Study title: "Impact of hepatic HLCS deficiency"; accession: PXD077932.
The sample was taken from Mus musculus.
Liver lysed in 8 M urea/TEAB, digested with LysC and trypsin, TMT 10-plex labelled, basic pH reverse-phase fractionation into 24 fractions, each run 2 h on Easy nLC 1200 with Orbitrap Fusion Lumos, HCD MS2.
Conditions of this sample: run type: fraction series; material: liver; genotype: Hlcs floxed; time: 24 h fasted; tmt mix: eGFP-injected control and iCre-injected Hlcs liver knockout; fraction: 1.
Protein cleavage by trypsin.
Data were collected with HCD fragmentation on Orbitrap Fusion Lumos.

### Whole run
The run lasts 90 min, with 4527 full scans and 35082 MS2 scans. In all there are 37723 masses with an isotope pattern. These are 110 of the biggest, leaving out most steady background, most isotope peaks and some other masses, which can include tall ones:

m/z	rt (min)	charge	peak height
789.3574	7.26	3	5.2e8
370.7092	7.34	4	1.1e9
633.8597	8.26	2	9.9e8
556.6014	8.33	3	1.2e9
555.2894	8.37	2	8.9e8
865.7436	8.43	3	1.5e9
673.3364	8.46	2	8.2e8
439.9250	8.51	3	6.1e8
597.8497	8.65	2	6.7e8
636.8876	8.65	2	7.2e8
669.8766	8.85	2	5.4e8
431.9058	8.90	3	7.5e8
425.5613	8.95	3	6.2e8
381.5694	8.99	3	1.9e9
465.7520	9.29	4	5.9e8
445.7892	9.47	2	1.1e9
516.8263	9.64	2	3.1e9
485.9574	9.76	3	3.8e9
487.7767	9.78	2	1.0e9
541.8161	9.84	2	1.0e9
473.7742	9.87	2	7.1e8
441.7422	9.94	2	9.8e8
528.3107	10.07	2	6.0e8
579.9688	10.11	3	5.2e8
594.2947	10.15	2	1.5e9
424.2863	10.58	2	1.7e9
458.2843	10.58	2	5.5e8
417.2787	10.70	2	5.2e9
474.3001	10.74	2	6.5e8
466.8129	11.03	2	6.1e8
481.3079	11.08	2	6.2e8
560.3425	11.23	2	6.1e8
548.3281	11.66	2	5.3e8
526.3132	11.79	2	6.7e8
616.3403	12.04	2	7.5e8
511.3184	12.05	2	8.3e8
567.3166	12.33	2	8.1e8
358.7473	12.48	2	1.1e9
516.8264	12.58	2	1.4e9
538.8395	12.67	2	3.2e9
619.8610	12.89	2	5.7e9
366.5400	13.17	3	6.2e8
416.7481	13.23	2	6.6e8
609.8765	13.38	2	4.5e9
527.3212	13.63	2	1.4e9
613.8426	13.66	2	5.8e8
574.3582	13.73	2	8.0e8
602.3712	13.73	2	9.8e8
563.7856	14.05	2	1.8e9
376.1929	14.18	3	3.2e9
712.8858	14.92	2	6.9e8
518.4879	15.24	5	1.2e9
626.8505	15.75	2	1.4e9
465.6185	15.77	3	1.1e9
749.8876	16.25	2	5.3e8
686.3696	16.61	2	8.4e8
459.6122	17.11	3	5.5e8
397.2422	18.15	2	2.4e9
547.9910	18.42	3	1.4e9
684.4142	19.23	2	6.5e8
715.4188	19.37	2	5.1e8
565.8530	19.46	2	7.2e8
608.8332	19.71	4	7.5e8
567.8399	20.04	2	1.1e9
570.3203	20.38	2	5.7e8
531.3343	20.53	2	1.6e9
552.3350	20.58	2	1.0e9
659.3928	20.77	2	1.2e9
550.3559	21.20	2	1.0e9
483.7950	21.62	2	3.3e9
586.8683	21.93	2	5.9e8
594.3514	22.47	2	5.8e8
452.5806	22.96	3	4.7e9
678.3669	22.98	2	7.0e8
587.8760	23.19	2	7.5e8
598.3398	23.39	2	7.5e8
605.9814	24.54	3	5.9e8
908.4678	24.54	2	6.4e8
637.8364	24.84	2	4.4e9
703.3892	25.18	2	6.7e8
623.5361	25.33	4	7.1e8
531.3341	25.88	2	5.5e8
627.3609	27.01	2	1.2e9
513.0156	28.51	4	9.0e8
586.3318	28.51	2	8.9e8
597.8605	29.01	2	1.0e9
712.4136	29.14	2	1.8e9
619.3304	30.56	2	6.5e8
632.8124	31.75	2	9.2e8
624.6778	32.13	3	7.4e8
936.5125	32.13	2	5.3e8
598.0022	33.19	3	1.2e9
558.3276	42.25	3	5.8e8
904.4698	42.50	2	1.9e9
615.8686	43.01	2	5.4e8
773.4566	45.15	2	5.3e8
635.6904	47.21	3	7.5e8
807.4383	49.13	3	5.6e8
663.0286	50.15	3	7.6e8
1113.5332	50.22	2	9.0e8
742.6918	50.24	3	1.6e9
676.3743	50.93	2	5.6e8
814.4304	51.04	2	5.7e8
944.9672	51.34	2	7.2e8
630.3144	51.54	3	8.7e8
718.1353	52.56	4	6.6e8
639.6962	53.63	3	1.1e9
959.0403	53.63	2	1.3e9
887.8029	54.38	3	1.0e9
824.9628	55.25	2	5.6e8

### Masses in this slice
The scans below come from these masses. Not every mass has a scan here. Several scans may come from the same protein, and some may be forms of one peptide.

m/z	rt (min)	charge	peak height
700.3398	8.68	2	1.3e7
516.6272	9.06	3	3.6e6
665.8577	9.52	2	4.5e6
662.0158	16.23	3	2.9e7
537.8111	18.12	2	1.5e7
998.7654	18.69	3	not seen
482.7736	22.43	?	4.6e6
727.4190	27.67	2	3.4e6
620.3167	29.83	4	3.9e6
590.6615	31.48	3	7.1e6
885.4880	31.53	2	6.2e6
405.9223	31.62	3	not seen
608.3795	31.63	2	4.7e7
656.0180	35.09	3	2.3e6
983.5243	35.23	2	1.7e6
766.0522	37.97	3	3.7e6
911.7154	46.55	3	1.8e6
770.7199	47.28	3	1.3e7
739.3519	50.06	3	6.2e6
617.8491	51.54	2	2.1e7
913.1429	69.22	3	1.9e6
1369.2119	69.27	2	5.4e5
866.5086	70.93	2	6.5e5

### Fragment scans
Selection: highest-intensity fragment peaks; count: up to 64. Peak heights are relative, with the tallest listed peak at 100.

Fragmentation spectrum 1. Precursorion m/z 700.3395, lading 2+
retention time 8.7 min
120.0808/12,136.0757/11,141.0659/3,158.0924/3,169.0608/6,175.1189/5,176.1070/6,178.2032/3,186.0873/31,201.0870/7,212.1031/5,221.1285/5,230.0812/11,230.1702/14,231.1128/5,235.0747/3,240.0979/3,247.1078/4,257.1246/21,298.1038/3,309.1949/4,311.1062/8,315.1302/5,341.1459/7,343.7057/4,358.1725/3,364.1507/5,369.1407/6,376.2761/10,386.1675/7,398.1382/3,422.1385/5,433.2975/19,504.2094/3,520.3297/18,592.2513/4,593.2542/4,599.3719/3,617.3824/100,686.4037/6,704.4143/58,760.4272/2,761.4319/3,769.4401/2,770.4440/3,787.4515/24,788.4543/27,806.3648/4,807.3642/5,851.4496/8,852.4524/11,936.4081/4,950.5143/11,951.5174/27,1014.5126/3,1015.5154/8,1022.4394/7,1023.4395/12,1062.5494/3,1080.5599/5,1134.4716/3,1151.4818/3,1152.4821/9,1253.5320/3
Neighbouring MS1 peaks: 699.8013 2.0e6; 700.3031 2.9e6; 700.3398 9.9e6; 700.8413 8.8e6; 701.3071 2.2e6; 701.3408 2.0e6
Peak assignments: 136.08 is imm(Y), 158.09 is a2, 169.06 is b2-NH3, 186.09 is b2, 201.09 is int(AE), 230.17 is tag ion, 235.07 is int(M(+15.99)S), 240.10 is b3-NH3, 257.12 is b3, 311.11 is int(YM(+15.99)), 315.13 is int(NAE), 343.71 is y5-H2O^2+, 358.17 is a4, 364.15 is int(AEY), 369.14 is b4-NH3, 376.28 is y1, 386.17 is b4, 398.14 is int(YM(+15.99)S), 433.30 is y2, 520.33 is y3, 599.37 is y4-H2O, 617.38 is y4, 686.40 is y5-H2O, 704.41 is y5, 787.45 is y6-CH4SO, 851.45 is y6, 950.51 is y7-CH4SO, 1014.51 is y7
Suggested sequence: ANAEYM(+15.99)SPSGK(+229.16) (near certain)
Protein: Metaxin-2 (Mtx2, O88441)

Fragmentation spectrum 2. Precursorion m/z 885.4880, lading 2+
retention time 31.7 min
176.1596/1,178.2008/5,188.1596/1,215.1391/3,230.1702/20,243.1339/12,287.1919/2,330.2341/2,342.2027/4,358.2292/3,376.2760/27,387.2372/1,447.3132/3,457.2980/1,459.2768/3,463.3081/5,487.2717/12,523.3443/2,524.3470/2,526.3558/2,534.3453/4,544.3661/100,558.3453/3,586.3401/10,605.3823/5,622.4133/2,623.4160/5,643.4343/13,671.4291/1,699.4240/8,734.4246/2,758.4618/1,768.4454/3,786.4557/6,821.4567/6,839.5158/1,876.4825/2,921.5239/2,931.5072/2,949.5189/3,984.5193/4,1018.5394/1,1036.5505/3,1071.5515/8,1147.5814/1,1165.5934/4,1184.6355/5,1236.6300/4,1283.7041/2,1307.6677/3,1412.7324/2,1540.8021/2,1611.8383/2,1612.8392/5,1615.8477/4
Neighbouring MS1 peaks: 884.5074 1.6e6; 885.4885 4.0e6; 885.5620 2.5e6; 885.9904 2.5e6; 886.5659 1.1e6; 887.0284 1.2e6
Peak assignments: 230.17 is tag ion, 287.19 is b1, 330.23 is a2, 342.20 is int(EVL), 358.23 is b2, 376.28 is y1, 459.28 is a3, 463.31 is y2, 487.27 is b3, 534.35 is y3, 558.35 is a4, 586.34 is b4, 605.38 is y4, 671.43 is a5, 699.42 is b5, 734.42 is y5, 758.46 is a6, 768.45 is b6-H2O, 786.46 is b6, 821.46 is y6, 876.48 is precursor-H2O^2+, 921.52 is a7, 931.51 is b7-H2O, 949.52 is b7, 984.52 is y7, 1018.54 is b8-H2O, 1036.55 is b8, 1071.55 is y8, 1147.58 is b9-H2O, 1165.59 is b9, 1184.64 is y9, 1236.63 is b10, 1283.70 is y10, 1307.67 is b11
Suggested sequence: (+229.16)-GAEVLSYSEAASK(+229.16) (near certain)
Protein: Metalloreductase STEAP4 (Steap4, Q923B6)

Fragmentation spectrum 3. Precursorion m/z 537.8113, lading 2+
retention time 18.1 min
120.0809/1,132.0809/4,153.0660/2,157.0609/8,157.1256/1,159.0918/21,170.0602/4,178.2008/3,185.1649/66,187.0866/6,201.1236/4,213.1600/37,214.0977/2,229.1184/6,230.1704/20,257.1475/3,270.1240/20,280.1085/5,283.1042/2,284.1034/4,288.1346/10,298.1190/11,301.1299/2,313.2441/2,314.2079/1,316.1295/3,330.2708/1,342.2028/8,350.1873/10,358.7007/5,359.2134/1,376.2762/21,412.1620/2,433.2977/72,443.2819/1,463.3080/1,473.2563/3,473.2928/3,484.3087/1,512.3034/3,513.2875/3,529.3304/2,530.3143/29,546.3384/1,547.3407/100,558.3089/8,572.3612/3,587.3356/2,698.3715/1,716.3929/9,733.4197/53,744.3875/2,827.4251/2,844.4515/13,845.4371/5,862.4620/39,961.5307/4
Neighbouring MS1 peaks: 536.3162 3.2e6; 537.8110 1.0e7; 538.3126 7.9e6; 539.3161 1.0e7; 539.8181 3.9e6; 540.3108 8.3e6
Peak assignments: 159.09 is imm(W), 185.16 is a2, 201.12 is int(VE-CO), 213.16 is b2, 229.12 is int(VE), 230.17 is tag ion, 288.13 is int(EW-CO), 298.12 is int(EW-H2O), 301.13 is int(WN), 314.21 is a3, 316.13 is int(EW), 342.20 is b3, 358.70 is y4-NH3^2+, 376.28 is y1, 433.30 is y2, 529.33 is y3-H2O, 530.31 is y3-NH3, 547.34 is y3, 716.39 is y4-NH3, 733.42 is y4, 844.45 is y5-H2O, 845.44 is y5-NH3, 862.46 is y5, 961.53 is y6
Suggested sequence: IVEWNGK(+229.16) (near certain)
Protein: Lysosome membrane protein 2 (Scarb2, O35114)

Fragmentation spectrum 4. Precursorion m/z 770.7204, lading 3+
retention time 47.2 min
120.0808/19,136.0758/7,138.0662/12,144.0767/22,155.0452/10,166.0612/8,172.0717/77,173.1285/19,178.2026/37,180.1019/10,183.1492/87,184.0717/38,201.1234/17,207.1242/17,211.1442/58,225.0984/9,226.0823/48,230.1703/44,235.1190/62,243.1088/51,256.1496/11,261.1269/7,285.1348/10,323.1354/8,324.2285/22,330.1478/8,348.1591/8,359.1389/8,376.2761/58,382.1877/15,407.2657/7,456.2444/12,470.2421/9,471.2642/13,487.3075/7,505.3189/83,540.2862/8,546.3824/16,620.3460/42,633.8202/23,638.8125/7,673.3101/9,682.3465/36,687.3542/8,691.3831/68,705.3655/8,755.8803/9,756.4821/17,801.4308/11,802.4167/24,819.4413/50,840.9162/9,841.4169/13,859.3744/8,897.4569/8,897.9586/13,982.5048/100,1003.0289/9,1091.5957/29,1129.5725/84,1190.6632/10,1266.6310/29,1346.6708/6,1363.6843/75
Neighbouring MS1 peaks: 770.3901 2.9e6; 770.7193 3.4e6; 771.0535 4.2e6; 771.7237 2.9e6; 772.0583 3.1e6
Peak assignments: 120.08 is imm(F), 136.08 is imm(Y), 144.08 is a2, 155.05 is b2-NH3, 172.07 is b2, 183.15 is int(PI-CO), 207.12 is int(PH-CO), 211.14 is int(PI), 225.10 is b3-H2O, 226.08 is b3-NH3, 230.17 is tag ion, 235.12 is int(PH), 243.11 is b3, 261.13 is int(IM(+15.99)), 285.13 is int(HF), 323.14 is b4-NH3, 324.23 is int(PII), 330.15 is int(IM(+15.99)S-H2O), 348.16 is int(IM(+15.99)S), 376.28 is y1, 382.19 is int(FPH), 471.26 is int(PIIM(+15.99)), 487.31 is y2-H2O, 505.32 is y2, 620.35 is y3, 633.82 is y8^2+, 673.31 is int(PHFYQ), 682.35 is y9^2+, 691.38 is y4, 705.37 is int(PIIM(+15.99)SF), 755.88 is y10^2+, 801.43 is y5-H2O, 802.42 is y5-NH3, 819.44 is y5, 982.50 is y6, 1129.57 is y7, 1266.63 is y8, 1363.68 is y9
Suggested sequence: NGAPIIM(+15.99)SFPHFYQADEK(+229.16) (near certain)
Protein: Lysosome membrane protein 2 (Scarb2, O35114)

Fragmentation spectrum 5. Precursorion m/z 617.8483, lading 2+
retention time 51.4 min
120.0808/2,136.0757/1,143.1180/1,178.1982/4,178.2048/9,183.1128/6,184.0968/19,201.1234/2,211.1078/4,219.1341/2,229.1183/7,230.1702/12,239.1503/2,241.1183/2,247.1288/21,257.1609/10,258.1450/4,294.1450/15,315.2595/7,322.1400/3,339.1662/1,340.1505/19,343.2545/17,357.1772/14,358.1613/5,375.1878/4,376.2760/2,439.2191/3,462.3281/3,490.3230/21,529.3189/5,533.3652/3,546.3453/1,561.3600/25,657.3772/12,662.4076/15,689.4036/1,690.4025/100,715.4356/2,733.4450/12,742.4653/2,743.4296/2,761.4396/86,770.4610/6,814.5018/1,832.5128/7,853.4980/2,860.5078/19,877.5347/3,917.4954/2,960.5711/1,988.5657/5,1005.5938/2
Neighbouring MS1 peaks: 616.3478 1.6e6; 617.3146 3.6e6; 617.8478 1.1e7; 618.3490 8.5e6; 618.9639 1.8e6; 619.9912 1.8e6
Peak assignments: 201.12 is y2-H2O, 219.13 is y2, 230.17 is tag ion, 529.32 is b3, 657.38 is b4, 742.47 is a5, 770.46 is b5, 853.50 is b6-CH4SO, 917.50 is b6
Suggested sequence: (+229.16)-ALDQIM(+15.99)VTV (very likely)
Protein: Iodotyrosine deiodinase 1 (Iyd, Q9DCX8)

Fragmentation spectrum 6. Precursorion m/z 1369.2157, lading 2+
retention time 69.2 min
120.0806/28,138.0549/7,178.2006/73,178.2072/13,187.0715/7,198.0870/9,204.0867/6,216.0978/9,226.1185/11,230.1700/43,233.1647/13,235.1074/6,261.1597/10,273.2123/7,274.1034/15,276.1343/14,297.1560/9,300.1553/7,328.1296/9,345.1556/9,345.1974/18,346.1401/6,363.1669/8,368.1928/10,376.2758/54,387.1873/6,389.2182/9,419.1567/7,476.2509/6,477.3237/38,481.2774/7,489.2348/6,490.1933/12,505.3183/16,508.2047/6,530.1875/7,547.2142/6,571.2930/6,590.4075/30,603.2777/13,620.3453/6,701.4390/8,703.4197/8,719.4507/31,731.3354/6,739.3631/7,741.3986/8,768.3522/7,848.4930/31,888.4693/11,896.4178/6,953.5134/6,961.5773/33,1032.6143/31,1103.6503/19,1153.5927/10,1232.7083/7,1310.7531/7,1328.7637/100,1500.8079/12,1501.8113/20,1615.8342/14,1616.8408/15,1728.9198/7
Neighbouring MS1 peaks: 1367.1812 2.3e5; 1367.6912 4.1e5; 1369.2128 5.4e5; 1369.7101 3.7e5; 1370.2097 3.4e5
Peak assignments: 120.08 is imm(F), 187.07 is int(DA), 198.09 is int(QS-H2O), 216.10 is int(QS), 226.12 is int(PQ), 230.17 is tag ion, 233.16 is a2, 235.11 is int(SF), 261.16 is b2, 274.10 is int(SDA), 276.13 is int(FQ), 297.16 is int(PQA), 300.16 is int(DAL), 345.16 is int(FQS-H2O), 363.17 is int(FQS), 368.19 is int(PQAA), 376.28 is y1, 387.19 is int(SDAL), 389.22 is b3, 476.25 is b4, 477.32 is y2, 481.28 is int(PQAAL), 590.41 is y3, 701.44 is y4-H2O, 719.45 is y4, 848.49 is y5, 896.42 is b8, 961.58 is y6, 1032.61 is y7, 1103.65 is y8, 1310.75 is y10-H2O, 1328.76 is y10, 1500.81 is y12, 1501.81 is y12 isotope, 1615.83 is y13, 1616.84 is y13 isotope, 1728.92 is y14
Suggested sequence: LFQSFSDALIDGDPQAALEELTK(+229.16) (near certain)
Protein: Protein SGT1 homolog (Sugt1, Q9CX34)

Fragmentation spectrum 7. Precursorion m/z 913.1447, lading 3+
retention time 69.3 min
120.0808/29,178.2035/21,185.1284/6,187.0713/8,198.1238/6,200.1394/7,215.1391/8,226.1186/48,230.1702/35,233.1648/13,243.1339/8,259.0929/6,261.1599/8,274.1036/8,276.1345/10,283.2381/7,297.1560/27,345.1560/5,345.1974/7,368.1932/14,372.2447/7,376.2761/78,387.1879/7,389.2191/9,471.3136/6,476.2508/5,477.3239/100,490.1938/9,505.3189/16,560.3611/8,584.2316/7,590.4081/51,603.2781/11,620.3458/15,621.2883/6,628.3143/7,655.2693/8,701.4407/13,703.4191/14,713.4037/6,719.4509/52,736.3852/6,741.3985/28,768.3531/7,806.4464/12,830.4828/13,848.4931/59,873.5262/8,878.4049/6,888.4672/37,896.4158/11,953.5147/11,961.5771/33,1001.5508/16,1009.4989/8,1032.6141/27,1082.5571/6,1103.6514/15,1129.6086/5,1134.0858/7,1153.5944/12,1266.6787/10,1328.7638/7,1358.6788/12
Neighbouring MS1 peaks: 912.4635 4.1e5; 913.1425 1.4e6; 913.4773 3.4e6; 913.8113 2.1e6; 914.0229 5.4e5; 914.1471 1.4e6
Same neutral mass as scan 6, at another charge and at about the same time. Shared peaks include scan 6's y2, y3, y4, y5, y6, y7, y8 and y10.
Peak assignments: 120.08 is imm(F), 185.13 is int(AL), 187.07 is int(DA), 198.12 is int(PQ-CO), 215.14 is int(LT), 226.12 is int(PQ), 230.17 is tag ion, 233.16 is a2, 243.13 is int(LE), 259.09 is int(EE), 261.16 is b2, 274.10 is int(SDA), 276.13 is int(FQ), 297.16 is int(PQA), 368.19 is int(PQAA), 376.28 is y1, 387.19 is int(SDAL), 389.22 is b3, 476.25 is b4, 477.32 is y2, 590.41 is y3, 701.44 is y4-H2O, 719.45 is y4, 830.48 is y5-H2O, 848.49 is y5, 878.40 is b8-H2O, 896.42 is b8, 961.58 is y6, 1009.50 is b9, 1032.61 is y7, 1103.65 is y8, 1328.76 is y10
Suggested sequence: LFQSFSDALIDGDPQAALEELTK(+229.16) (near certain)
Protein: Protein SGT1 homolog (Sugt1, Q9CX34)

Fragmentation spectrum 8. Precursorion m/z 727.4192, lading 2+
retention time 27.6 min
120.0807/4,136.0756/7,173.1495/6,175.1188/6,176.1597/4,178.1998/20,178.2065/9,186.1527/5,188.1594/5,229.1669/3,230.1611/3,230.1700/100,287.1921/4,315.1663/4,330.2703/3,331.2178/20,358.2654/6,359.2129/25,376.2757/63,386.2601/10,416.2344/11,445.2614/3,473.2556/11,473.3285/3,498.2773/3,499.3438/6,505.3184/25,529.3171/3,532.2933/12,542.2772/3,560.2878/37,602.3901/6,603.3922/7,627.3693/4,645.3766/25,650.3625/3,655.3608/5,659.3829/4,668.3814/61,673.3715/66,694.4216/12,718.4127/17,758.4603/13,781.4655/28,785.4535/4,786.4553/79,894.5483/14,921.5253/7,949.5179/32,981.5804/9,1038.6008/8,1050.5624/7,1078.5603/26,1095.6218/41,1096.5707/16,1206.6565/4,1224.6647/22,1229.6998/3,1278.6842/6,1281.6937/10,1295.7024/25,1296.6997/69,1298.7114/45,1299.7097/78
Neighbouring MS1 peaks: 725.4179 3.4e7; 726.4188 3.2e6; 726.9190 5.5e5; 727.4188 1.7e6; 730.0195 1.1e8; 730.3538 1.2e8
Peak assignments: 136.08 is imm(Y), 230.17 is tag ion, 315.17 is int(GGSL), 331.22 is a1, 358.27 is y1-H2O, 359.21 is b1, 376.28 is y1, 416.23 is b2, 445.26 is a3, 473.26 is b3, 505.32 is y2, 532.29 is a4, 542.28 is b4-H2O, 560.29 is b4, 645.38 is a5, 655.36 is b5-H2O, 668.38 is y3, 673.37 is b5, 718.41 is precursor-H2O^2+, 758.46 is a6, 781.47 is y4, 786.46 is b6, 894.55 is y5, 921.53 is a7, 949.52 is b7, 981.58 is y6, 1038.60 is y7, 1050.56 is a8, 1078.56 is b8, 1095.62 is y8
Suggested sequence: (+229.16)-EGGSLIYEK(+229.16) (near certain)
Protein: Sodium-coupled neutral amino acid transporter 4 (Slc38a4, Q8R1S9)

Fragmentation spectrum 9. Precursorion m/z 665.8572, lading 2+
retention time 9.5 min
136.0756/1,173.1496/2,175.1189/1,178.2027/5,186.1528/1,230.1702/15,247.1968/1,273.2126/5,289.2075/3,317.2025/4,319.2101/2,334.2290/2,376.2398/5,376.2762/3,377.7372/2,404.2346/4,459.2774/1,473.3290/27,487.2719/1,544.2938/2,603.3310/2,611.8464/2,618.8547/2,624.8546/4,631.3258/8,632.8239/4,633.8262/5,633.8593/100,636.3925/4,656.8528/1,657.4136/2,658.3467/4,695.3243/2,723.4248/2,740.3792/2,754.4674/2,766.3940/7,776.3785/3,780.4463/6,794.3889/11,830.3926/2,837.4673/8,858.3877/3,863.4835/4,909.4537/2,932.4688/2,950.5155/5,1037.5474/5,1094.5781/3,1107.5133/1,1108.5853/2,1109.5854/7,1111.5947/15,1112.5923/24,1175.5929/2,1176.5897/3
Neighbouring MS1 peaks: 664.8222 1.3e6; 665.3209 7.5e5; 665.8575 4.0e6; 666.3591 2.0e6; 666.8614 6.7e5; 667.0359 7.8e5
Peak assignments: 136.08 is imm(Y), 230.17 is tag ion, 289.21 is a1, 317.20 is b1, 376.24 is a2, 376.28 is y1, 404.23 is b2, 473.33 is y2, 487.27 is b3-CH4SO, 544.29 is b4-CH4SO, 631.33 is b5-CH4SO, 633.86 is precursor-CH4SO^2+, 636.39 is y3, 656.85 is precursor-H2O^2+, 695.32 is b5, 723.42 is y4, 780.45 is y5, 794.39 is b6-CH4SO, 830.39 is a6, 858.39 is b6, 863.48 is y6-CH4SO, 950.52 is y7-CH4SO
Suggested sequence: (+229.16)-SSM(+15.99)GSYPK(+229.16) (near certain)
Protein: Transcription factor A, mitochondrial (Tfam, P40630)

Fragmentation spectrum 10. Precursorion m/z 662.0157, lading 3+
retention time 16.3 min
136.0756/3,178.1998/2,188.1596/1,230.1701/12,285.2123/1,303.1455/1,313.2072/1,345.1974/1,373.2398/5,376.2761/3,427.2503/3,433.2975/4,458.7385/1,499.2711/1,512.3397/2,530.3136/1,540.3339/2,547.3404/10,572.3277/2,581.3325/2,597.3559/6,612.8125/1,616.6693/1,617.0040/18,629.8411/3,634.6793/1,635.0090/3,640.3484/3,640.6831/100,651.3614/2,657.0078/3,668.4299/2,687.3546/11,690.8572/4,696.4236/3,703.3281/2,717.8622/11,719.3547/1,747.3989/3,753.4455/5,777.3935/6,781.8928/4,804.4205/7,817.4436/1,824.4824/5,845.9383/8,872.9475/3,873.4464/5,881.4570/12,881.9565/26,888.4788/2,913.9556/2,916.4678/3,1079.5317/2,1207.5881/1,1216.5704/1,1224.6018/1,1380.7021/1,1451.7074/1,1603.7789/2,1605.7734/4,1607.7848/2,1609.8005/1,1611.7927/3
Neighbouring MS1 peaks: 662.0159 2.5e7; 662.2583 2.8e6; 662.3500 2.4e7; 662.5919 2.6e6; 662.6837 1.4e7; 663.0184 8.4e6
Peak assignments: 136.08 is imm(Y), 230.17 is tag ion, 376.28 is y1, 427.25 is b2-CH4SO, 433.30 is y2, 458.74 is y6-NH3^2+, 530.31 is y3-NH3, 540.33 is b3-CH4SO, 547.34 is y3, 597.36 is b4-CH4SO, 612.81 is y9^2+, 640.68 is precursor-CH4SO^3+, 690.86 is y11^2+, 696.42 is b5-CH4SO, 719.35 is b11^2+, 747.40 is y12^2+, 753.45 is b6-CH4SO, 777.39 is y5, 804.42 is y13^2+, 817.44 is b6, 824.48 is b7-CH4SO, 888.48 is b7, 916.47 is y6-NH3, 1079.53 is y7-NH3, 1207.59 is y9-NH3, 1380.70 is y11
Suggested sequence: (+229.16)-M(+15.99)NLGVGAYRDDNGK(+229.16) (near certain)
Protein: Aspartate aminotransferase, mitochondrial (Got2, P05202)

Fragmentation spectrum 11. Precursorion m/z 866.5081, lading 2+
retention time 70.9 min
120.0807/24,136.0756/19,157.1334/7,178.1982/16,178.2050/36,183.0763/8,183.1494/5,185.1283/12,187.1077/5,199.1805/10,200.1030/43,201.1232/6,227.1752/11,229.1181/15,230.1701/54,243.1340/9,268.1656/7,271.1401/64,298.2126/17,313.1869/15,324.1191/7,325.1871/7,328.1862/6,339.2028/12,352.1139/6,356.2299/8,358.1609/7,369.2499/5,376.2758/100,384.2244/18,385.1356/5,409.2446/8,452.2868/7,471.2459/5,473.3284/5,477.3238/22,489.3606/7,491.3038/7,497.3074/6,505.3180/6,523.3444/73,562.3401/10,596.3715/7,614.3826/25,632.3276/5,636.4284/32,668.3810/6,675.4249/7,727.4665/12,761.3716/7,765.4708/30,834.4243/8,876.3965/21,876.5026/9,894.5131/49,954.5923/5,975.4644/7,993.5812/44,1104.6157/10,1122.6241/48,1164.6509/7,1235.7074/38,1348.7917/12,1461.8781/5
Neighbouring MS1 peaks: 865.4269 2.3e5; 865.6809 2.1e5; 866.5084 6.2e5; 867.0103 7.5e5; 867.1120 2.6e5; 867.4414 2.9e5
Peak assignments: 120.08 is imm(F), 157.13 is int(AL-CO), 183.08 is b2-NH3, 185.13 is int(AL), 199.18 is int(LL-CO), 200.10 is b2, 201.12 is int(EV-CO), 227.18 is int(LL), 229.12 is int(EV), 230.17 is tag ion, 243.13 is int(LE), 271.14 is b3, 298.21 is int(ALL), 313.19 is int(QAL), 356.23 is a4, 358.16 is int(EVE), 376.28 is y1, 384.22 is b4, 471.25 is int(LEVE), 497.31 is b5, 523.34 is y2, 636.43 is y3, 765.47 is y4, 876.50 is y5-H2O, 894.51 is y5, 993.58 is y6, 1104.62 is y7-H2O, 1122.62 is y7, 1235.71 is y8, 1348.79 is y9, 1461.88 is y10
Suggested sequence: AQALLLEVEEIFK(+229.16) (near certain)
Protein: Ectonucleoside triphosphate diphosphohydrolase 5 (Entpd5, Q9WUZ9)

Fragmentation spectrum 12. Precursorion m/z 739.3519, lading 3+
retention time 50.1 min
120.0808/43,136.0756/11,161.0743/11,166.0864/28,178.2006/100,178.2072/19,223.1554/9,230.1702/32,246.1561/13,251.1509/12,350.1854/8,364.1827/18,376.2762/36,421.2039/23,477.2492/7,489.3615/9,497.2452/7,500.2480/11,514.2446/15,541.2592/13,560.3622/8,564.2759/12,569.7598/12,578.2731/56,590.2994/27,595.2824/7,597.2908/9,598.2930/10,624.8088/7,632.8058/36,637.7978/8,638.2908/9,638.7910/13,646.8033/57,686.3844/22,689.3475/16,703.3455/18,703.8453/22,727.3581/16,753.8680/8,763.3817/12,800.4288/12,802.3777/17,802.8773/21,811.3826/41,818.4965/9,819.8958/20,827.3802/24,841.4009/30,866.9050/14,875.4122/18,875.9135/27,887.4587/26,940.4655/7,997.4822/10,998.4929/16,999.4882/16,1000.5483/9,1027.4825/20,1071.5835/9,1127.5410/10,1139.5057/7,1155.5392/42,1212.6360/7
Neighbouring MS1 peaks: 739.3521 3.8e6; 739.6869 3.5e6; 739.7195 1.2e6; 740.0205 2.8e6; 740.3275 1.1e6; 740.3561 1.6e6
Peak assignments: 120.08 is imm(F), 166.09 is y1, 223.16 is int(HI-CO), 230.17 is tag ion, 251.15 is int(HI), 364.18 is b5^2+, 421.20 is b6^2+, 514.24 is b7^2+, 569.76 is b8-NH3^2+, 578.27 is b8^2+, 590.30 is b4, 637.80 is b9-H2O^2+, 638.29 is b9-NH3^2+, 638.79 is b9-NH3^2+ isotope, 646.80 is b9^2+, 703.35 is b10^2+, 703.85 is b10^2+ isotope, 727.36 is b5, 753.87 is b11^2+, 802.38 is b12-H2O^2+, 802.88 is b12-H2O^2+ isotope, 811.38 is b12^2+, 841.40 is b6, 866.91 is b13-NH3^2+, 875.41 is b13^2+, 875.91 is b13^2+ isotope, 999.49 is a7, 1027.48 is b7, 1127.54 is a8, 1155.54 is b8
Suggested sequence: (+229.16)-EGSSHNWQHITDQIGMF (near certain)
Protein: Aspartate aminotransferase, mitochondrial (Got2, P05202)

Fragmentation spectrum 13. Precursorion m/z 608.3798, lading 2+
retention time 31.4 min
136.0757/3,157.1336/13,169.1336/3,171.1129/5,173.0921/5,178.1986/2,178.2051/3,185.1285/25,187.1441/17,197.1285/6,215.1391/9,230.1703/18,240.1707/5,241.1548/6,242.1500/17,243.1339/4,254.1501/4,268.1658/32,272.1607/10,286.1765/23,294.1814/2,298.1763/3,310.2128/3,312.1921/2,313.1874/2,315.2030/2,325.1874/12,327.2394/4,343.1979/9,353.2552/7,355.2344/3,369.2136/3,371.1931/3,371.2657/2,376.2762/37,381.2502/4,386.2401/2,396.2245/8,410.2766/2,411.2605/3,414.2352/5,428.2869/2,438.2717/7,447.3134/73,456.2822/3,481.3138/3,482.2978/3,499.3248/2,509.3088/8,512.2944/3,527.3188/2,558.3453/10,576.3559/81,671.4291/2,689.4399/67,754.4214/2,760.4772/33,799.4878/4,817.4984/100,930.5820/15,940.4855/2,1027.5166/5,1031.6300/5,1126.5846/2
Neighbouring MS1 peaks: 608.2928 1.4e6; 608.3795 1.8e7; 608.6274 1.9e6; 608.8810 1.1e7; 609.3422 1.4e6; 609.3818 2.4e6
Peak assignments: 157.13 is a2, 171.11 is int(LG), 173.09 is int(AT), 185.13 is b2, 187.14 is int(TL-CO), 197.13 is int(TL-H2O), 215.14 is int(TL), 230.17 is tag ion, 242.15 is int(LGA), 243.13 is int(LE), 254.15 is int(TLG-H2O), 268.17 is b3-H2O, 272.16 is int(TLG), 286.18 is b3, 343.20 is int(ATLG), 355.23 is int(LGAL), 371.19 is int(GALE), 376.28 is y1, 381.25 is b4-H2O, 428.29 is a5, 438.27 is b5-H2O, 447.31 is y2, 456.28 is b5, 499.32 is a6, 509.31 is b6-H2O, 527.32 is b6, 558.35 is y3-H2O, 576.36 is y3, 671.43 is y4-H2O, 689.44 is y4, 760.48 is y5, 799.49 is y6-H2O, 817.50 is y6, 930.58 is y7, 1031.63 is y8
Suggested sequence: LATLGALEAK(+229.16) (near certain)
Protein: Ectonucleoside triphosphate diphosphohydrolase 5 (Entpd5, Q9WUZ9)

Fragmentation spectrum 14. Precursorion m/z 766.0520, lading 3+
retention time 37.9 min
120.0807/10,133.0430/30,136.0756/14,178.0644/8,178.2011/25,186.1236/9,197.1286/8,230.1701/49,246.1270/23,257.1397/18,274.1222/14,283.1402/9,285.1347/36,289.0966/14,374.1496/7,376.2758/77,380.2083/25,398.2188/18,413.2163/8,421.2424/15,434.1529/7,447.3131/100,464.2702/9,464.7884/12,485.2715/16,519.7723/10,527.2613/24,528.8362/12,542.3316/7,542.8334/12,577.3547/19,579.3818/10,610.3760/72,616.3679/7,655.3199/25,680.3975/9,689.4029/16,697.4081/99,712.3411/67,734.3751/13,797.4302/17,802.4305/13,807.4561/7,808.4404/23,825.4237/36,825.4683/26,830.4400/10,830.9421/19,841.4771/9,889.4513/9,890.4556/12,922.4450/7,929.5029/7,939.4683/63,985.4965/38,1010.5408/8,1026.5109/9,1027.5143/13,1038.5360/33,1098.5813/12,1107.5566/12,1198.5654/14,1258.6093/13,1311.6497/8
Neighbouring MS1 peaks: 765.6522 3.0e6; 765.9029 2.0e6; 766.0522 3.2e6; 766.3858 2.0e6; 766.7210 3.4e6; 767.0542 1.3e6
Peak assignments: 120.08 is imm(F), 133.04 is imm(C(cam)), 136.08 is imm(Y), 230.17 is tag ion, 246.13 is int(C(+57.02)L-CO), 257.14 is a2, 274.12 is int(C(+57.02)L), 285.13 is b2, 289.10 is int(C(+57.02)Q), 374.15 is int(NVC(+57.02)), 376.28 is y1, 380.21 is b3-H2O, 398.22 is b3, 413.22 is b7^2+, 434.15 is int(C(+57.02)LC(+57.02)), 447.31 is y2, 519.77 is b9^2+, 527.26 is b4, 610.38 is y3, 655.32 is b5, 697.41 is y4, 712.34 is b6, 797.43 is a7, 807.46 is y5-H2O, 808.44 is y5-NH3, 825.42 is b7, 825.47 is y5, 922.45 is b8-NH3, 939.47 is b8, 985.50 is y6, 1010.54 is a9, 1038.54 is b9, 1098.58 is y7, 1198.57 is b10, 1258.61 is y8, 1311.65 is b11
Suggested sequence: HFIEQGINVC(+57.02)LC(+57.02)QSYAK(+229.16) (near certain)
Protein: Aspartate aminotransferase, mitochondrial (Got2, P05202)

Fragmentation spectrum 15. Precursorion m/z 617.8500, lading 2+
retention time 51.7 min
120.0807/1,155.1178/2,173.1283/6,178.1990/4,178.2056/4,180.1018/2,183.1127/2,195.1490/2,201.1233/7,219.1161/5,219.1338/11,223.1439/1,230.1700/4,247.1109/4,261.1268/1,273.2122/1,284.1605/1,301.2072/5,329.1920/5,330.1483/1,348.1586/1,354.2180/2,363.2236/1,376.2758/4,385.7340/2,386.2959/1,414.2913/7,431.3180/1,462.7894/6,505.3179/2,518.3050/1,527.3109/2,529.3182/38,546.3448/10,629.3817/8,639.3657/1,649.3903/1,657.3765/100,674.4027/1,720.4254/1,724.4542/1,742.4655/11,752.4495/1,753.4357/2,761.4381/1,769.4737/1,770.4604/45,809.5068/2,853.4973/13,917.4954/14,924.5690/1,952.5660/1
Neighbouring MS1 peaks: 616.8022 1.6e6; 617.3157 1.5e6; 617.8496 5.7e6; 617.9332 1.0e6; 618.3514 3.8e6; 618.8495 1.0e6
Same precursor as scan 5 and at about the same time. Recurring here: that scan's b3, b4, b5, b6 and y2.
Peak assignments: 201.12 is y2-H2O, 219.12 is int(M(+15.99)V-CO), 219.13 is y2, 230.17 is tag ion, 247.11 is int(M(+15.99)V), 261.13 is int(IM(+15.99)), 273.21 is a1, 301.21 is b1, 330.15 is int(M(+15.99)VT-H2O), 348.16 is int(M(+15.99)VT), 386.30 is a2, 414.29 is b2, 529.32 is b3, 629.38 is a4, 639.37 is b4-H2O, 657.38 is b4, 742.47 is a5, 752.45 is b5-H2O, 753.44 is b5-NH3, 770.46 is b5, 853.50 is b6-CH4SO, 917.50 is b6, 952.57 is b7-CH4SO
Suggested sequence: (+229.16)-ALDQIM(+15.99)VTV (near certain)
Protein: Iodotyrosine deiodinase 1 (Iyd, Q9DCX8)

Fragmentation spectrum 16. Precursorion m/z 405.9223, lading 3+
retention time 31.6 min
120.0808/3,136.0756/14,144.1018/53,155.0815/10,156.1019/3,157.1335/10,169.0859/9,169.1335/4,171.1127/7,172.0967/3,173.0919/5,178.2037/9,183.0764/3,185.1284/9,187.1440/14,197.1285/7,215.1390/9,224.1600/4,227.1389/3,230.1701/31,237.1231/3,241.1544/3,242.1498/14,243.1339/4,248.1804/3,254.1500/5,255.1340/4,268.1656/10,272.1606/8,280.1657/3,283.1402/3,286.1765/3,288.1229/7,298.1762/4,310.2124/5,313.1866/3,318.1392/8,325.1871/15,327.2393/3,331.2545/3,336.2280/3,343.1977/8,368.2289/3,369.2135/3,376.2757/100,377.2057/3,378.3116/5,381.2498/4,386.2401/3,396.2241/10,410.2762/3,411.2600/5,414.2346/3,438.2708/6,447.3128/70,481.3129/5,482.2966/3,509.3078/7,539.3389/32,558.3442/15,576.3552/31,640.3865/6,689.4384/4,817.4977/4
The same neutral mass as scan 13, at another charge and at about the same time. Shared peaks include that scan's b2, b3, y1, y2, y3, y4 and y6.
Peak assignments: 155.08 is int(AT-H2O), 157.13 is a2, 171.11 is int(LG), 173.09 is int(AT), 185.13 is b2, 187.14 is int(TL-CO), 197.13 is int(TL-H2O), 215.14 is int(TL), 224.16 is y2^2+, 230.17 is tag ion, 242.15 is int(LGA), 243.13 is int(LE), 254.15 is int(TLG-H2O), 268.17 is b3-H2O, 272.16 is int(TLG), 280.17 is y3-NH3^2+, 286.18 is b3, 343.20 is int(ATLG), 368.23 is y9^3+, 376.28 is y1, 381.25 is b4-H2O, 438.27 is b5-H2O, 447.31 is y2, 509.31 is b6-H2O, 558.34 is y3-H2O, 576.36 is y3, 689.44 is y4, 817.50 is y6
Suggested sequence: LATLGALEAK(+229.16) (near certain)
Protein: Ectonucleoside triphosphate diphosphohydrolase 5 (Entpd5, Q9WUZ9)

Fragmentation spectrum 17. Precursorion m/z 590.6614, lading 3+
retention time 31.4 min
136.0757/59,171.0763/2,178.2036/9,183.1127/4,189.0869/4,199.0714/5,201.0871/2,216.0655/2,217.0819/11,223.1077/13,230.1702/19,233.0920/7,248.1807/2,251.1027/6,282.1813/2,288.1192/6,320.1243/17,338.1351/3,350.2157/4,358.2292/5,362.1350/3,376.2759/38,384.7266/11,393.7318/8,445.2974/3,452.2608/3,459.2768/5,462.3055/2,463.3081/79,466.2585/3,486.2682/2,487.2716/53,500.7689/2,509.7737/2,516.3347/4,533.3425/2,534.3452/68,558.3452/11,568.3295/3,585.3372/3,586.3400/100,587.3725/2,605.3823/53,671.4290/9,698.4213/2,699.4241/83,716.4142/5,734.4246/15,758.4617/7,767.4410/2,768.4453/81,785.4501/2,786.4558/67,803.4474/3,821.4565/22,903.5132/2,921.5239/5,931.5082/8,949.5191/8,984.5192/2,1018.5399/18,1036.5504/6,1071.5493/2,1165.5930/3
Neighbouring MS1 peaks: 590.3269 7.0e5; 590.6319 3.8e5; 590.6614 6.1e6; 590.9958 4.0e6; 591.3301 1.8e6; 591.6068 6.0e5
Same neutral mass as scan 2, in a different charge state and at about the same time. Shared peaks include scan 2's y1, y2, y3, y4, y5, y6, y7 and y8.
Peak assignments: 136.08 is imm(Y), 189.09 is int(SE-CO), 199.07 is int(SE-H2O), 201.09 is int(AE), 217.08 is int(SE), 223.11 is int(SY-CO), 230.17 is tag ion, 233.09 is int(SY-H2O), 251.10 is int(SY), 288.12 is int(SEA), 320.12 is int(SYS-H2O), 338.14 is int(SYS), 358.23 is b2, 376.28 is y1, 445.30 is y2-H2O, 459.28 is a3, 463.31 is y2, 487.27 is b3, 516.33 is y3-H2O, 534.35 is y3, 558.35 is a4, 568.33 is b4-H2O, 586.34 is b4, 587.37 is y4-H2O, 605.38 is y4, 671.43 is a5, 699.42 is b5, 716.41 is y5-H2O, 734.42 is y5, 758.46 is a6, 768.45 is b6-H2O, 786.46 is b6, 803.45 is y6-H2O, 821.46 is y6, 921.52 is a7, 931.51 is b7-H2O, 949.52 is b7, 984.52 is y7, 1018.54 is b8-H2O, 1036.55 is b8, 1071.55 is y8, 1165.59 is b9
Suggested sequence: (+229.16)-GAEVLSYSEAASK(+229.16) (near certain)
Protein: Metalloreductase STEAP4 (Steap4, Q923B6)

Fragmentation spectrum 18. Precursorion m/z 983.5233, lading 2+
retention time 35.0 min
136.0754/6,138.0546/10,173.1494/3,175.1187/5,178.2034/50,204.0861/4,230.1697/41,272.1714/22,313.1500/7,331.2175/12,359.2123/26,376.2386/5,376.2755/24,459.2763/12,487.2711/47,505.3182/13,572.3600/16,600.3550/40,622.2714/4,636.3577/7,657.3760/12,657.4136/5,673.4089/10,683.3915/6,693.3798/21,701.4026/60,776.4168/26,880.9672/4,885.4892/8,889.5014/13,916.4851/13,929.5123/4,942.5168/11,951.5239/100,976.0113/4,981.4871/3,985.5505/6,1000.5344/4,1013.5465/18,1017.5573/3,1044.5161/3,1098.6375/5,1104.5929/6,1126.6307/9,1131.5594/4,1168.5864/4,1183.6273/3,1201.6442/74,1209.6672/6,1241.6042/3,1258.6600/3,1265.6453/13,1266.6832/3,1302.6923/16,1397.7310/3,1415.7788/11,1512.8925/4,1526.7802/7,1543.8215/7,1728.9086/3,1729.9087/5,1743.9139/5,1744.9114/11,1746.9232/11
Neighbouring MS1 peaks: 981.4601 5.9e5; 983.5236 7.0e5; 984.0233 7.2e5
Peak assignments: 230.17 is tag ion, 313.15 is int(PSQ), 331.22 is a1, 359.21 is b1, 376.28 is y1, 459.28 is a2, 487.27 is b2, 505.32 is y2, 572.36 is a3, 600.36 is b3, 636.36 is y3, 673.41 is a4, 683.39 is b4-H2O, 693.38 is y4, 701.40 is b4, 776.42 is y5-CH4SO, 885.49 is b6, 889.50 is y6-CH4SO, 951.52 is precursor-CH4SO^2+, 985.55 is a7, 1013.55 is b7, 1017.56 is y7-CH4SO, 1098.64 is a8, 1104.59 is y8-CH4SO, 1126.63 is b8, 1168.59 is y8, 1201.64 is y9-CH4SO, 1209.67 is b9-CH4SO, 1265.65 is y9, 1266.68 is b10-CH4SO, 1302.69 is y10-CH4SO, 1397.73 is b11-CH4SO, 1415.78 is y11-CH4SO, 1526.78 is b12-CH4SO
Suggested sequence: (+229.16)-EQLTPSQLM(+15.99)GMEK(+229.16) (near certain)
Protein: Transcription factor A, mitochondrial (Tfam, P40630)

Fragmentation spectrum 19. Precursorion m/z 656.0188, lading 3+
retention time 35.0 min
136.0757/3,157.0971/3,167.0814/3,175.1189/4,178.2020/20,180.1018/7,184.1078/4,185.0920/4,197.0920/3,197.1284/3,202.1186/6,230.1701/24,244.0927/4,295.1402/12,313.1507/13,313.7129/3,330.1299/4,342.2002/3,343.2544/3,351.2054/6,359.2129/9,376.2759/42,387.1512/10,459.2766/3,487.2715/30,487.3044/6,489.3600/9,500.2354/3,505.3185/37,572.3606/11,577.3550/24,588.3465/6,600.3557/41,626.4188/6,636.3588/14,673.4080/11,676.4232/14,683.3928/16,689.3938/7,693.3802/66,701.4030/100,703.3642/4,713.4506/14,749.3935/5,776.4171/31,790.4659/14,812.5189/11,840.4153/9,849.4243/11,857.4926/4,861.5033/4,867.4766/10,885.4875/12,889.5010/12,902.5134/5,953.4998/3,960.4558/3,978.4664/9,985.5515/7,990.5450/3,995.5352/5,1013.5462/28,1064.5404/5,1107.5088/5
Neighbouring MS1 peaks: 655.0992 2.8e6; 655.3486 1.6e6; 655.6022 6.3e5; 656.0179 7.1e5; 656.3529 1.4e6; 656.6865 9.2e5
Same neutral mass as scan 18, in a different charge state and at about the same time. Recurring here: that scan's b3, b4, b6, b7, y1, y2, y3 and y4.
Peak assignments: 157.10 is int(PS-CO), 167.08 is int(PS-H2O), 185.09 is int(PS), 230.17 is tag ion, 295.14 is int(PSQ-H2O), 313.15 is int(PSQ), 359.21 is b1, 376.28 is y1, 459.28 is a2, 487.27 is b2, 487.30 is y2-H2O, 505.32 is y2, 572.36 is a3, 600.36 is b3, 636.36 is y3, 673.41 is a4, 683.39 is b4-H2O, 693.38 is y4, 701.40 is b4, 776.42 is y5-CH4SO, 840.42 is y5, 857.49 is a6, 867.48 is b6-H2O, 885.49 is b6, 889.50 is y6-CH4SO, 953.50 is y6, 985.55 is a7, 995.54 is b7-H2O, 1013.55 is b7, 1064.54 is y7-NH3
Suggested sequence: (+229.16)-EQLTPSQLM(+15.99)GMEK(+229.16) (near certain)
Protein: Transcription factor A, mitochondrial (Tfam, P40630)
Another precursor seems to contribute: (+229.16)-LYAVNAEEC(+57.02)TTLQAR, 3+, precursor 656.67. Ions: 175.12 is y1, 577.36 is b3, 588.35 is y5, 676.42 is b4, 689.39 is y6, 790.47 is b5, 849.42 is y7, 861.50 is b6, 978.47 is y8, 990.55 is b7, 1107.51 is y9

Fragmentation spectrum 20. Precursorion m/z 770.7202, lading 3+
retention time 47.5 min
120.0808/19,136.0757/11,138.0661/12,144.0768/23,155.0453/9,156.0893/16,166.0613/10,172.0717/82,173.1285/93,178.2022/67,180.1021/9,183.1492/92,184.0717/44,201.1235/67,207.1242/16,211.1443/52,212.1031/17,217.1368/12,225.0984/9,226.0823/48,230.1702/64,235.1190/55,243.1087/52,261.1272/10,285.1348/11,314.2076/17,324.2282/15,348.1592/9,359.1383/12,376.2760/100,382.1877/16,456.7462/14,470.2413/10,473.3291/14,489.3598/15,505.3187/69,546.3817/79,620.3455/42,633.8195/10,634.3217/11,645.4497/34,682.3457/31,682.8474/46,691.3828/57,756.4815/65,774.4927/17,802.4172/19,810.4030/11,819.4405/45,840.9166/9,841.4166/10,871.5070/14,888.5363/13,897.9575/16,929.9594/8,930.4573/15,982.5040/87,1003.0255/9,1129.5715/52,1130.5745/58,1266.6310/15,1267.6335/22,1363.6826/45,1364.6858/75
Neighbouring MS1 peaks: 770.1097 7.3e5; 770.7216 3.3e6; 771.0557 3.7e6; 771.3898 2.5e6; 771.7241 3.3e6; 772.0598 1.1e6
The same precursor as scan 4 and at about the same time. The peaks in common include scan 4's y4, y5, y6, y7, y8, y8^2+, y9 and y9^2+.
Peak assignments: 120.08 is imm(F), 136.08 is imm(Y), 144.08 is a2, 155.05 is b2-NH3, 172.07 is b2, 183.15 is int(PI-CO), 207.12 is int(PH-CO), 211.14 is int(PI), 225.10 is b3-H2O, 226.08 is b3-NH3, 230.17 is tag ion, 235.12 is int(PH), 243.11 is b3, 261.13 is int(IM(+15.99)), 285.13 is int(HF), 324.23 is int(PII), 348.16 is int(IM(+15.99)S), 376.28 is y1, 382.19 is int(FPH), 505.32 is y2, 620.35 is y3, 633.82 is y8^2+, 634.32 is y8^2+ isotope, 682.35 is y9^2+, 682.85 is y9^2+ isotope, 691.38 is y4, 802.42 is y5-NH3, 819.44 is y5, 982.50 is y6, 1129.57 is y7, 1130.57 is y7 isotope, 1266.63 is y8, 1267.63 is y8 isotope, 1363.68 is y9, 1364.69 is y9 isotope
Suggested sequence: NGAPIIM(+15.99)SFPHFYQADEK(+229.16) (near certain)
Protein: Lysosome membrane protein 2 (Scarb2, O35114)

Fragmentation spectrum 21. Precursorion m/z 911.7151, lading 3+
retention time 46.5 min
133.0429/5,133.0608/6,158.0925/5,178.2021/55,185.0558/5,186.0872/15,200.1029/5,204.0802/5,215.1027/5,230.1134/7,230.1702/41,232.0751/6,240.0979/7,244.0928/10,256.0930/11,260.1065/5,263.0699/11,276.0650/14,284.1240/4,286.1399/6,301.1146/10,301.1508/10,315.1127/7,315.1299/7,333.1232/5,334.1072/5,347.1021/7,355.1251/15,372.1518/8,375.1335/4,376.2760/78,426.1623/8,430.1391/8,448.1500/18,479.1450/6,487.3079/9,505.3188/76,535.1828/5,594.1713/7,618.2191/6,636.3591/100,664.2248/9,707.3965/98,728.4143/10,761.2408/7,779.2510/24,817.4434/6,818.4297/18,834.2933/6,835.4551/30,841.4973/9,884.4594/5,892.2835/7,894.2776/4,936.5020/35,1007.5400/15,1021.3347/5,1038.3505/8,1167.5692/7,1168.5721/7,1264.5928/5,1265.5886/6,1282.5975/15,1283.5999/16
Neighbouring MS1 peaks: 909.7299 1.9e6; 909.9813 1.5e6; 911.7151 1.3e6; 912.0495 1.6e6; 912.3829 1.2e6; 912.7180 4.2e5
Peak assignments: 133.04 is imm(C(cam)), 158.09 is a2, 186.09 is b2, 200.10 is int(QA), 204.08 is int(C(+57.02)A-CO), 215.10 is int(VD), 230.11 is int(TQ), 230.17 is tag ion, 232.08 is int(C(+57.02)A), 244.09 is int(QD), 260.11 is int(MQ), 263.07 is int(DM(+15.99)), 276.07 is int(DC(+57.02)), 286.14 is int(DAV), 301.11 is b3, 301.15 is int(ATQ), 315.11 is int(C(+57.02)AT-H2O), 315.13 is int(QDA), 333.12 is int(C(+57.02)AT), 334.11 is int(ADM(+15.99)), 347.10 is int(DC(+57.02)A), 372.15 is int(QQD), 375.13 is int(DMQ), 376.28 is y1, 430.14 is b4-H2O, 448.15 is b4, 479.15 is int(DM(+15.99)SE), 487.31 is y2-H2O, 505.32 is y2, 535.18 is b5, 636.36 is y3, 664.22 is b6, 707.40 is y4, 761.24 is b7-H2O, 779.25 is b7, 817.44 is y5-H2O, 818.43 is y5-NH3, 835.46 is y5, 892.28 is b8-H2O, 936.50 is y6, 1007.54 is y7, 1038.35 is b9, 1167.57 is y8, 1168.57 is y8 isotope, 1264.59 is y9-H2O, 1265.59 is y9-H2O isotope, 1282.60 is y9, 1283.60 is y9 isotope
Suggested sequence: NADM(+15.99)SEDMQQDAVDC(+57.02)ATQAMEK(+229.16) (near certain)
Protein: Dynein light chain 2, cytoplasmic (Dynll2, Q9D0M5)

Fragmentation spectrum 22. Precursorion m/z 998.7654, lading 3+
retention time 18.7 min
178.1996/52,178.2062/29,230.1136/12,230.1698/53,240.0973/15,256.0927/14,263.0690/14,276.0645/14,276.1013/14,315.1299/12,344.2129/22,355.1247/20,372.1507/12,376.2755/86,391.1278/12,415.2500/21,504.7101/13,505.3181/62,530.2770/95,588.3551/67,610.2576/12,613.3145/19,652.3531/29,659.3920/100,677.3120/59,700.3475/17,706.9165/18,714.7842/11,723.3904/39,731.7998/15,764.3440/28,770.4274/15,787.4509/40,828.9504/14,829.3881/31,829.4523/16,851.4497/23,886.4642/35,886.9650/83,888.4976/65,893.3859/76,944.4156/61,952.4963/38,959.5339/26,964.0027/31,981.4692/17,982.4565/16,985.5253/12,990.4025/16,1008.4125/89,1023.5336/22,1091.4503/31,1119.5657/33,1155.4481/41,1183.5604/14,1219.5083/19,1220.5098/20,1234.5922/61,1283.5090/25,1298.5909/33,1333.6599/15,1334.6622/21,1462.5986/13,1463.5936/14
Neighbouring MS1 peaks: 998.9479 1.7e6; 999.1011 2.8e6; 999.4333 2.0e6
Peak assignments: 230.17 is tag ion, 315.13 is int(QDA), 344.21 is b1, 372.15 is int(QQD), 376.28 is y1, 415.25 is b2, 505.32 is y2, 530.28 is b3, 588.36 is y3-CH4SO, 652.35 is y3, 659.39 is y4-CH4SO, 723.39 is y4, 787.45 is y5-CH4SO, 851.45 is y5, 888.50 is y6-CH4SO, 952.50 is y6, 959.53 is y7-CH4SO, 1023.53 is y7, 1119.57 is y8-CH4SO, 1155.45 is b8, 1183.56 is y8, 1234.59 is y9-CH4SO, 1283.51 is b9, 1298.59 is y9, 1333.66 is y10-CH4SO, 1334.66 is y10-CH4SO isotope
Suggested sequence: (+229.16)-NADM(+31.99)SEDMQQDAVDC(+57.02)ATQAM(+15.99)EK(+229.16) (likely); else (+229.16)-NADMSEDM(+31.99)QQDAVDC(+57.02)ATQAM(+15.99)EK(+229.16) (long shot)
The fragments leave the site open.
Protein: Dynein light chain 2, cytoplasmic (Dynll2, Q9D0M5)

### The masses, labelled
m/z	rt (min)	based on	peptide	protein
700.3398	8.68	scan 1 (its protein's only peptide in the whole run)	ANAEYM(+15.99)SPSGK(+229.16)	Mtx2 (rests on one peptide)
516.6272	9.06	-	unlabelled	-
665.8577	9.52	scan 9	(+229.16)-SSM(+15.99)GSYPK(+229.16)	Tfam
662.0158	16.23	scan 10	(+229.16)-M(+15.99)NLGVGAYRDDNGK(+229.16)	Got2
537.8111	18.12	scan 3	IVEWNGK(+229.16)	Scarb2
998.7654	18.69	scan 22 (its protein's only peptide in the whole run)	(+229.16)-NADM(+31.99)SEDMQQDAVDC(+57.02)ATQAM(+15.99)EK(+229.16) (site uncertain)	Dynll2 (rests on one peptide)
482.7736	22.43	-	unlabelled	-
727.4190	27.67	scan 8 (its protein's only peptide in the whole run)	(+229.16)-EGGSLIYEK(+229.16)	Slc38a4 (rests on one peptide)
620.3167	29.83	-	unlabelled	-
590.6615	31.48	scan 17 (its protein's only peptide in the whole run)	(+229.16)-GAEVLSYSEAASK(+229.16)	Steap4 (rests on one peptide)
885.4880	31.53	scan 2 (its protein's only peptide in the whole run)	(+229.16)-GAEVLSYSEAASK(+229.16)	Steap4 (rests on one peptide)
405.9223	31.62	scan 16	LATLGALEAK(+229.16)	Entpd5
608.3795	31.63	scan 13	LATLGALEAK(+229.16)	Entpd5
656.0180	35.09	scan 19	(+229.16)-EQLTPSQLM(+15.99)GMEK(+229.16)	Tfam
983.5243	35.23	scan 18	(+229.16)-EQLTPSQLM(+15.99)GMEK(+229.16)	Tfam
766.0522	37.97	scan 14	HFIEQGINVC(+57.02)LC(+57.02)QSYAK(+229.16)	Got2
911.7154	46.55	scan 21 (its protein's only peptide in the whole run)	NADM(+15.99)SEDMQQDAVDC(+57.02)ATQAMEK(+229.16)	Dynll2 (rests on one peptide)
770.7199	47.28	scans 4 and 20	NGAPIIM(+15.99)SFPHFYQADEK(+229.16)	Scarb2
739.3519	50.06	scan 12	(+229.16)-EGSSHNWQHITDQIGMF	Got2
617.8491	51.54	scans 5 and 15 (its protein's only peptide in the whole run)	(+229.16)-ALDQIM(+15.99)VTV	Iyd (rests on one peptide)
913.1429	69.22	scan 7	LFQSFSDALIDGDPQAALEELTK(+229.16)	Sugt1
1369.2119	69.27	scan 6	LFQSFSDALIDGDPQAALEELTK(+229.16)	Sugt1
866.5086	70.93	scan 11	AQALLLEVEEIFK(+229.16)	Entpd5

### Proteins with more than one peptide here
- Scans 3, 4 and 20: 2 peptides of Lysosome membrane protein 2 (Scarb2, O35114). These scans cover residues 228-234 and 331-348 of its 478 residues.
- Scans 9, 18 and 19: 2 peptides of Transcription factor A, mitochondrial (Tfam, P40630). These scans cover residues 43-50 and 118-130 of its 243 residues.
- Scans 10, 12 and 14: 3 peptides of Aspartate aminotransferase, mitochondrial (Got2, P05202). These scans cover residues 60-73, 263-279 and 365-381 of its 430 residues.
- Scans 11, 13 and 16: 2 peptides of Ectonucleoside triphosphate diphosphohydrolase 5 (Entpd5, Q9WUZ9). These scans cover residues 140-152 and 251-260 of its 427 residues.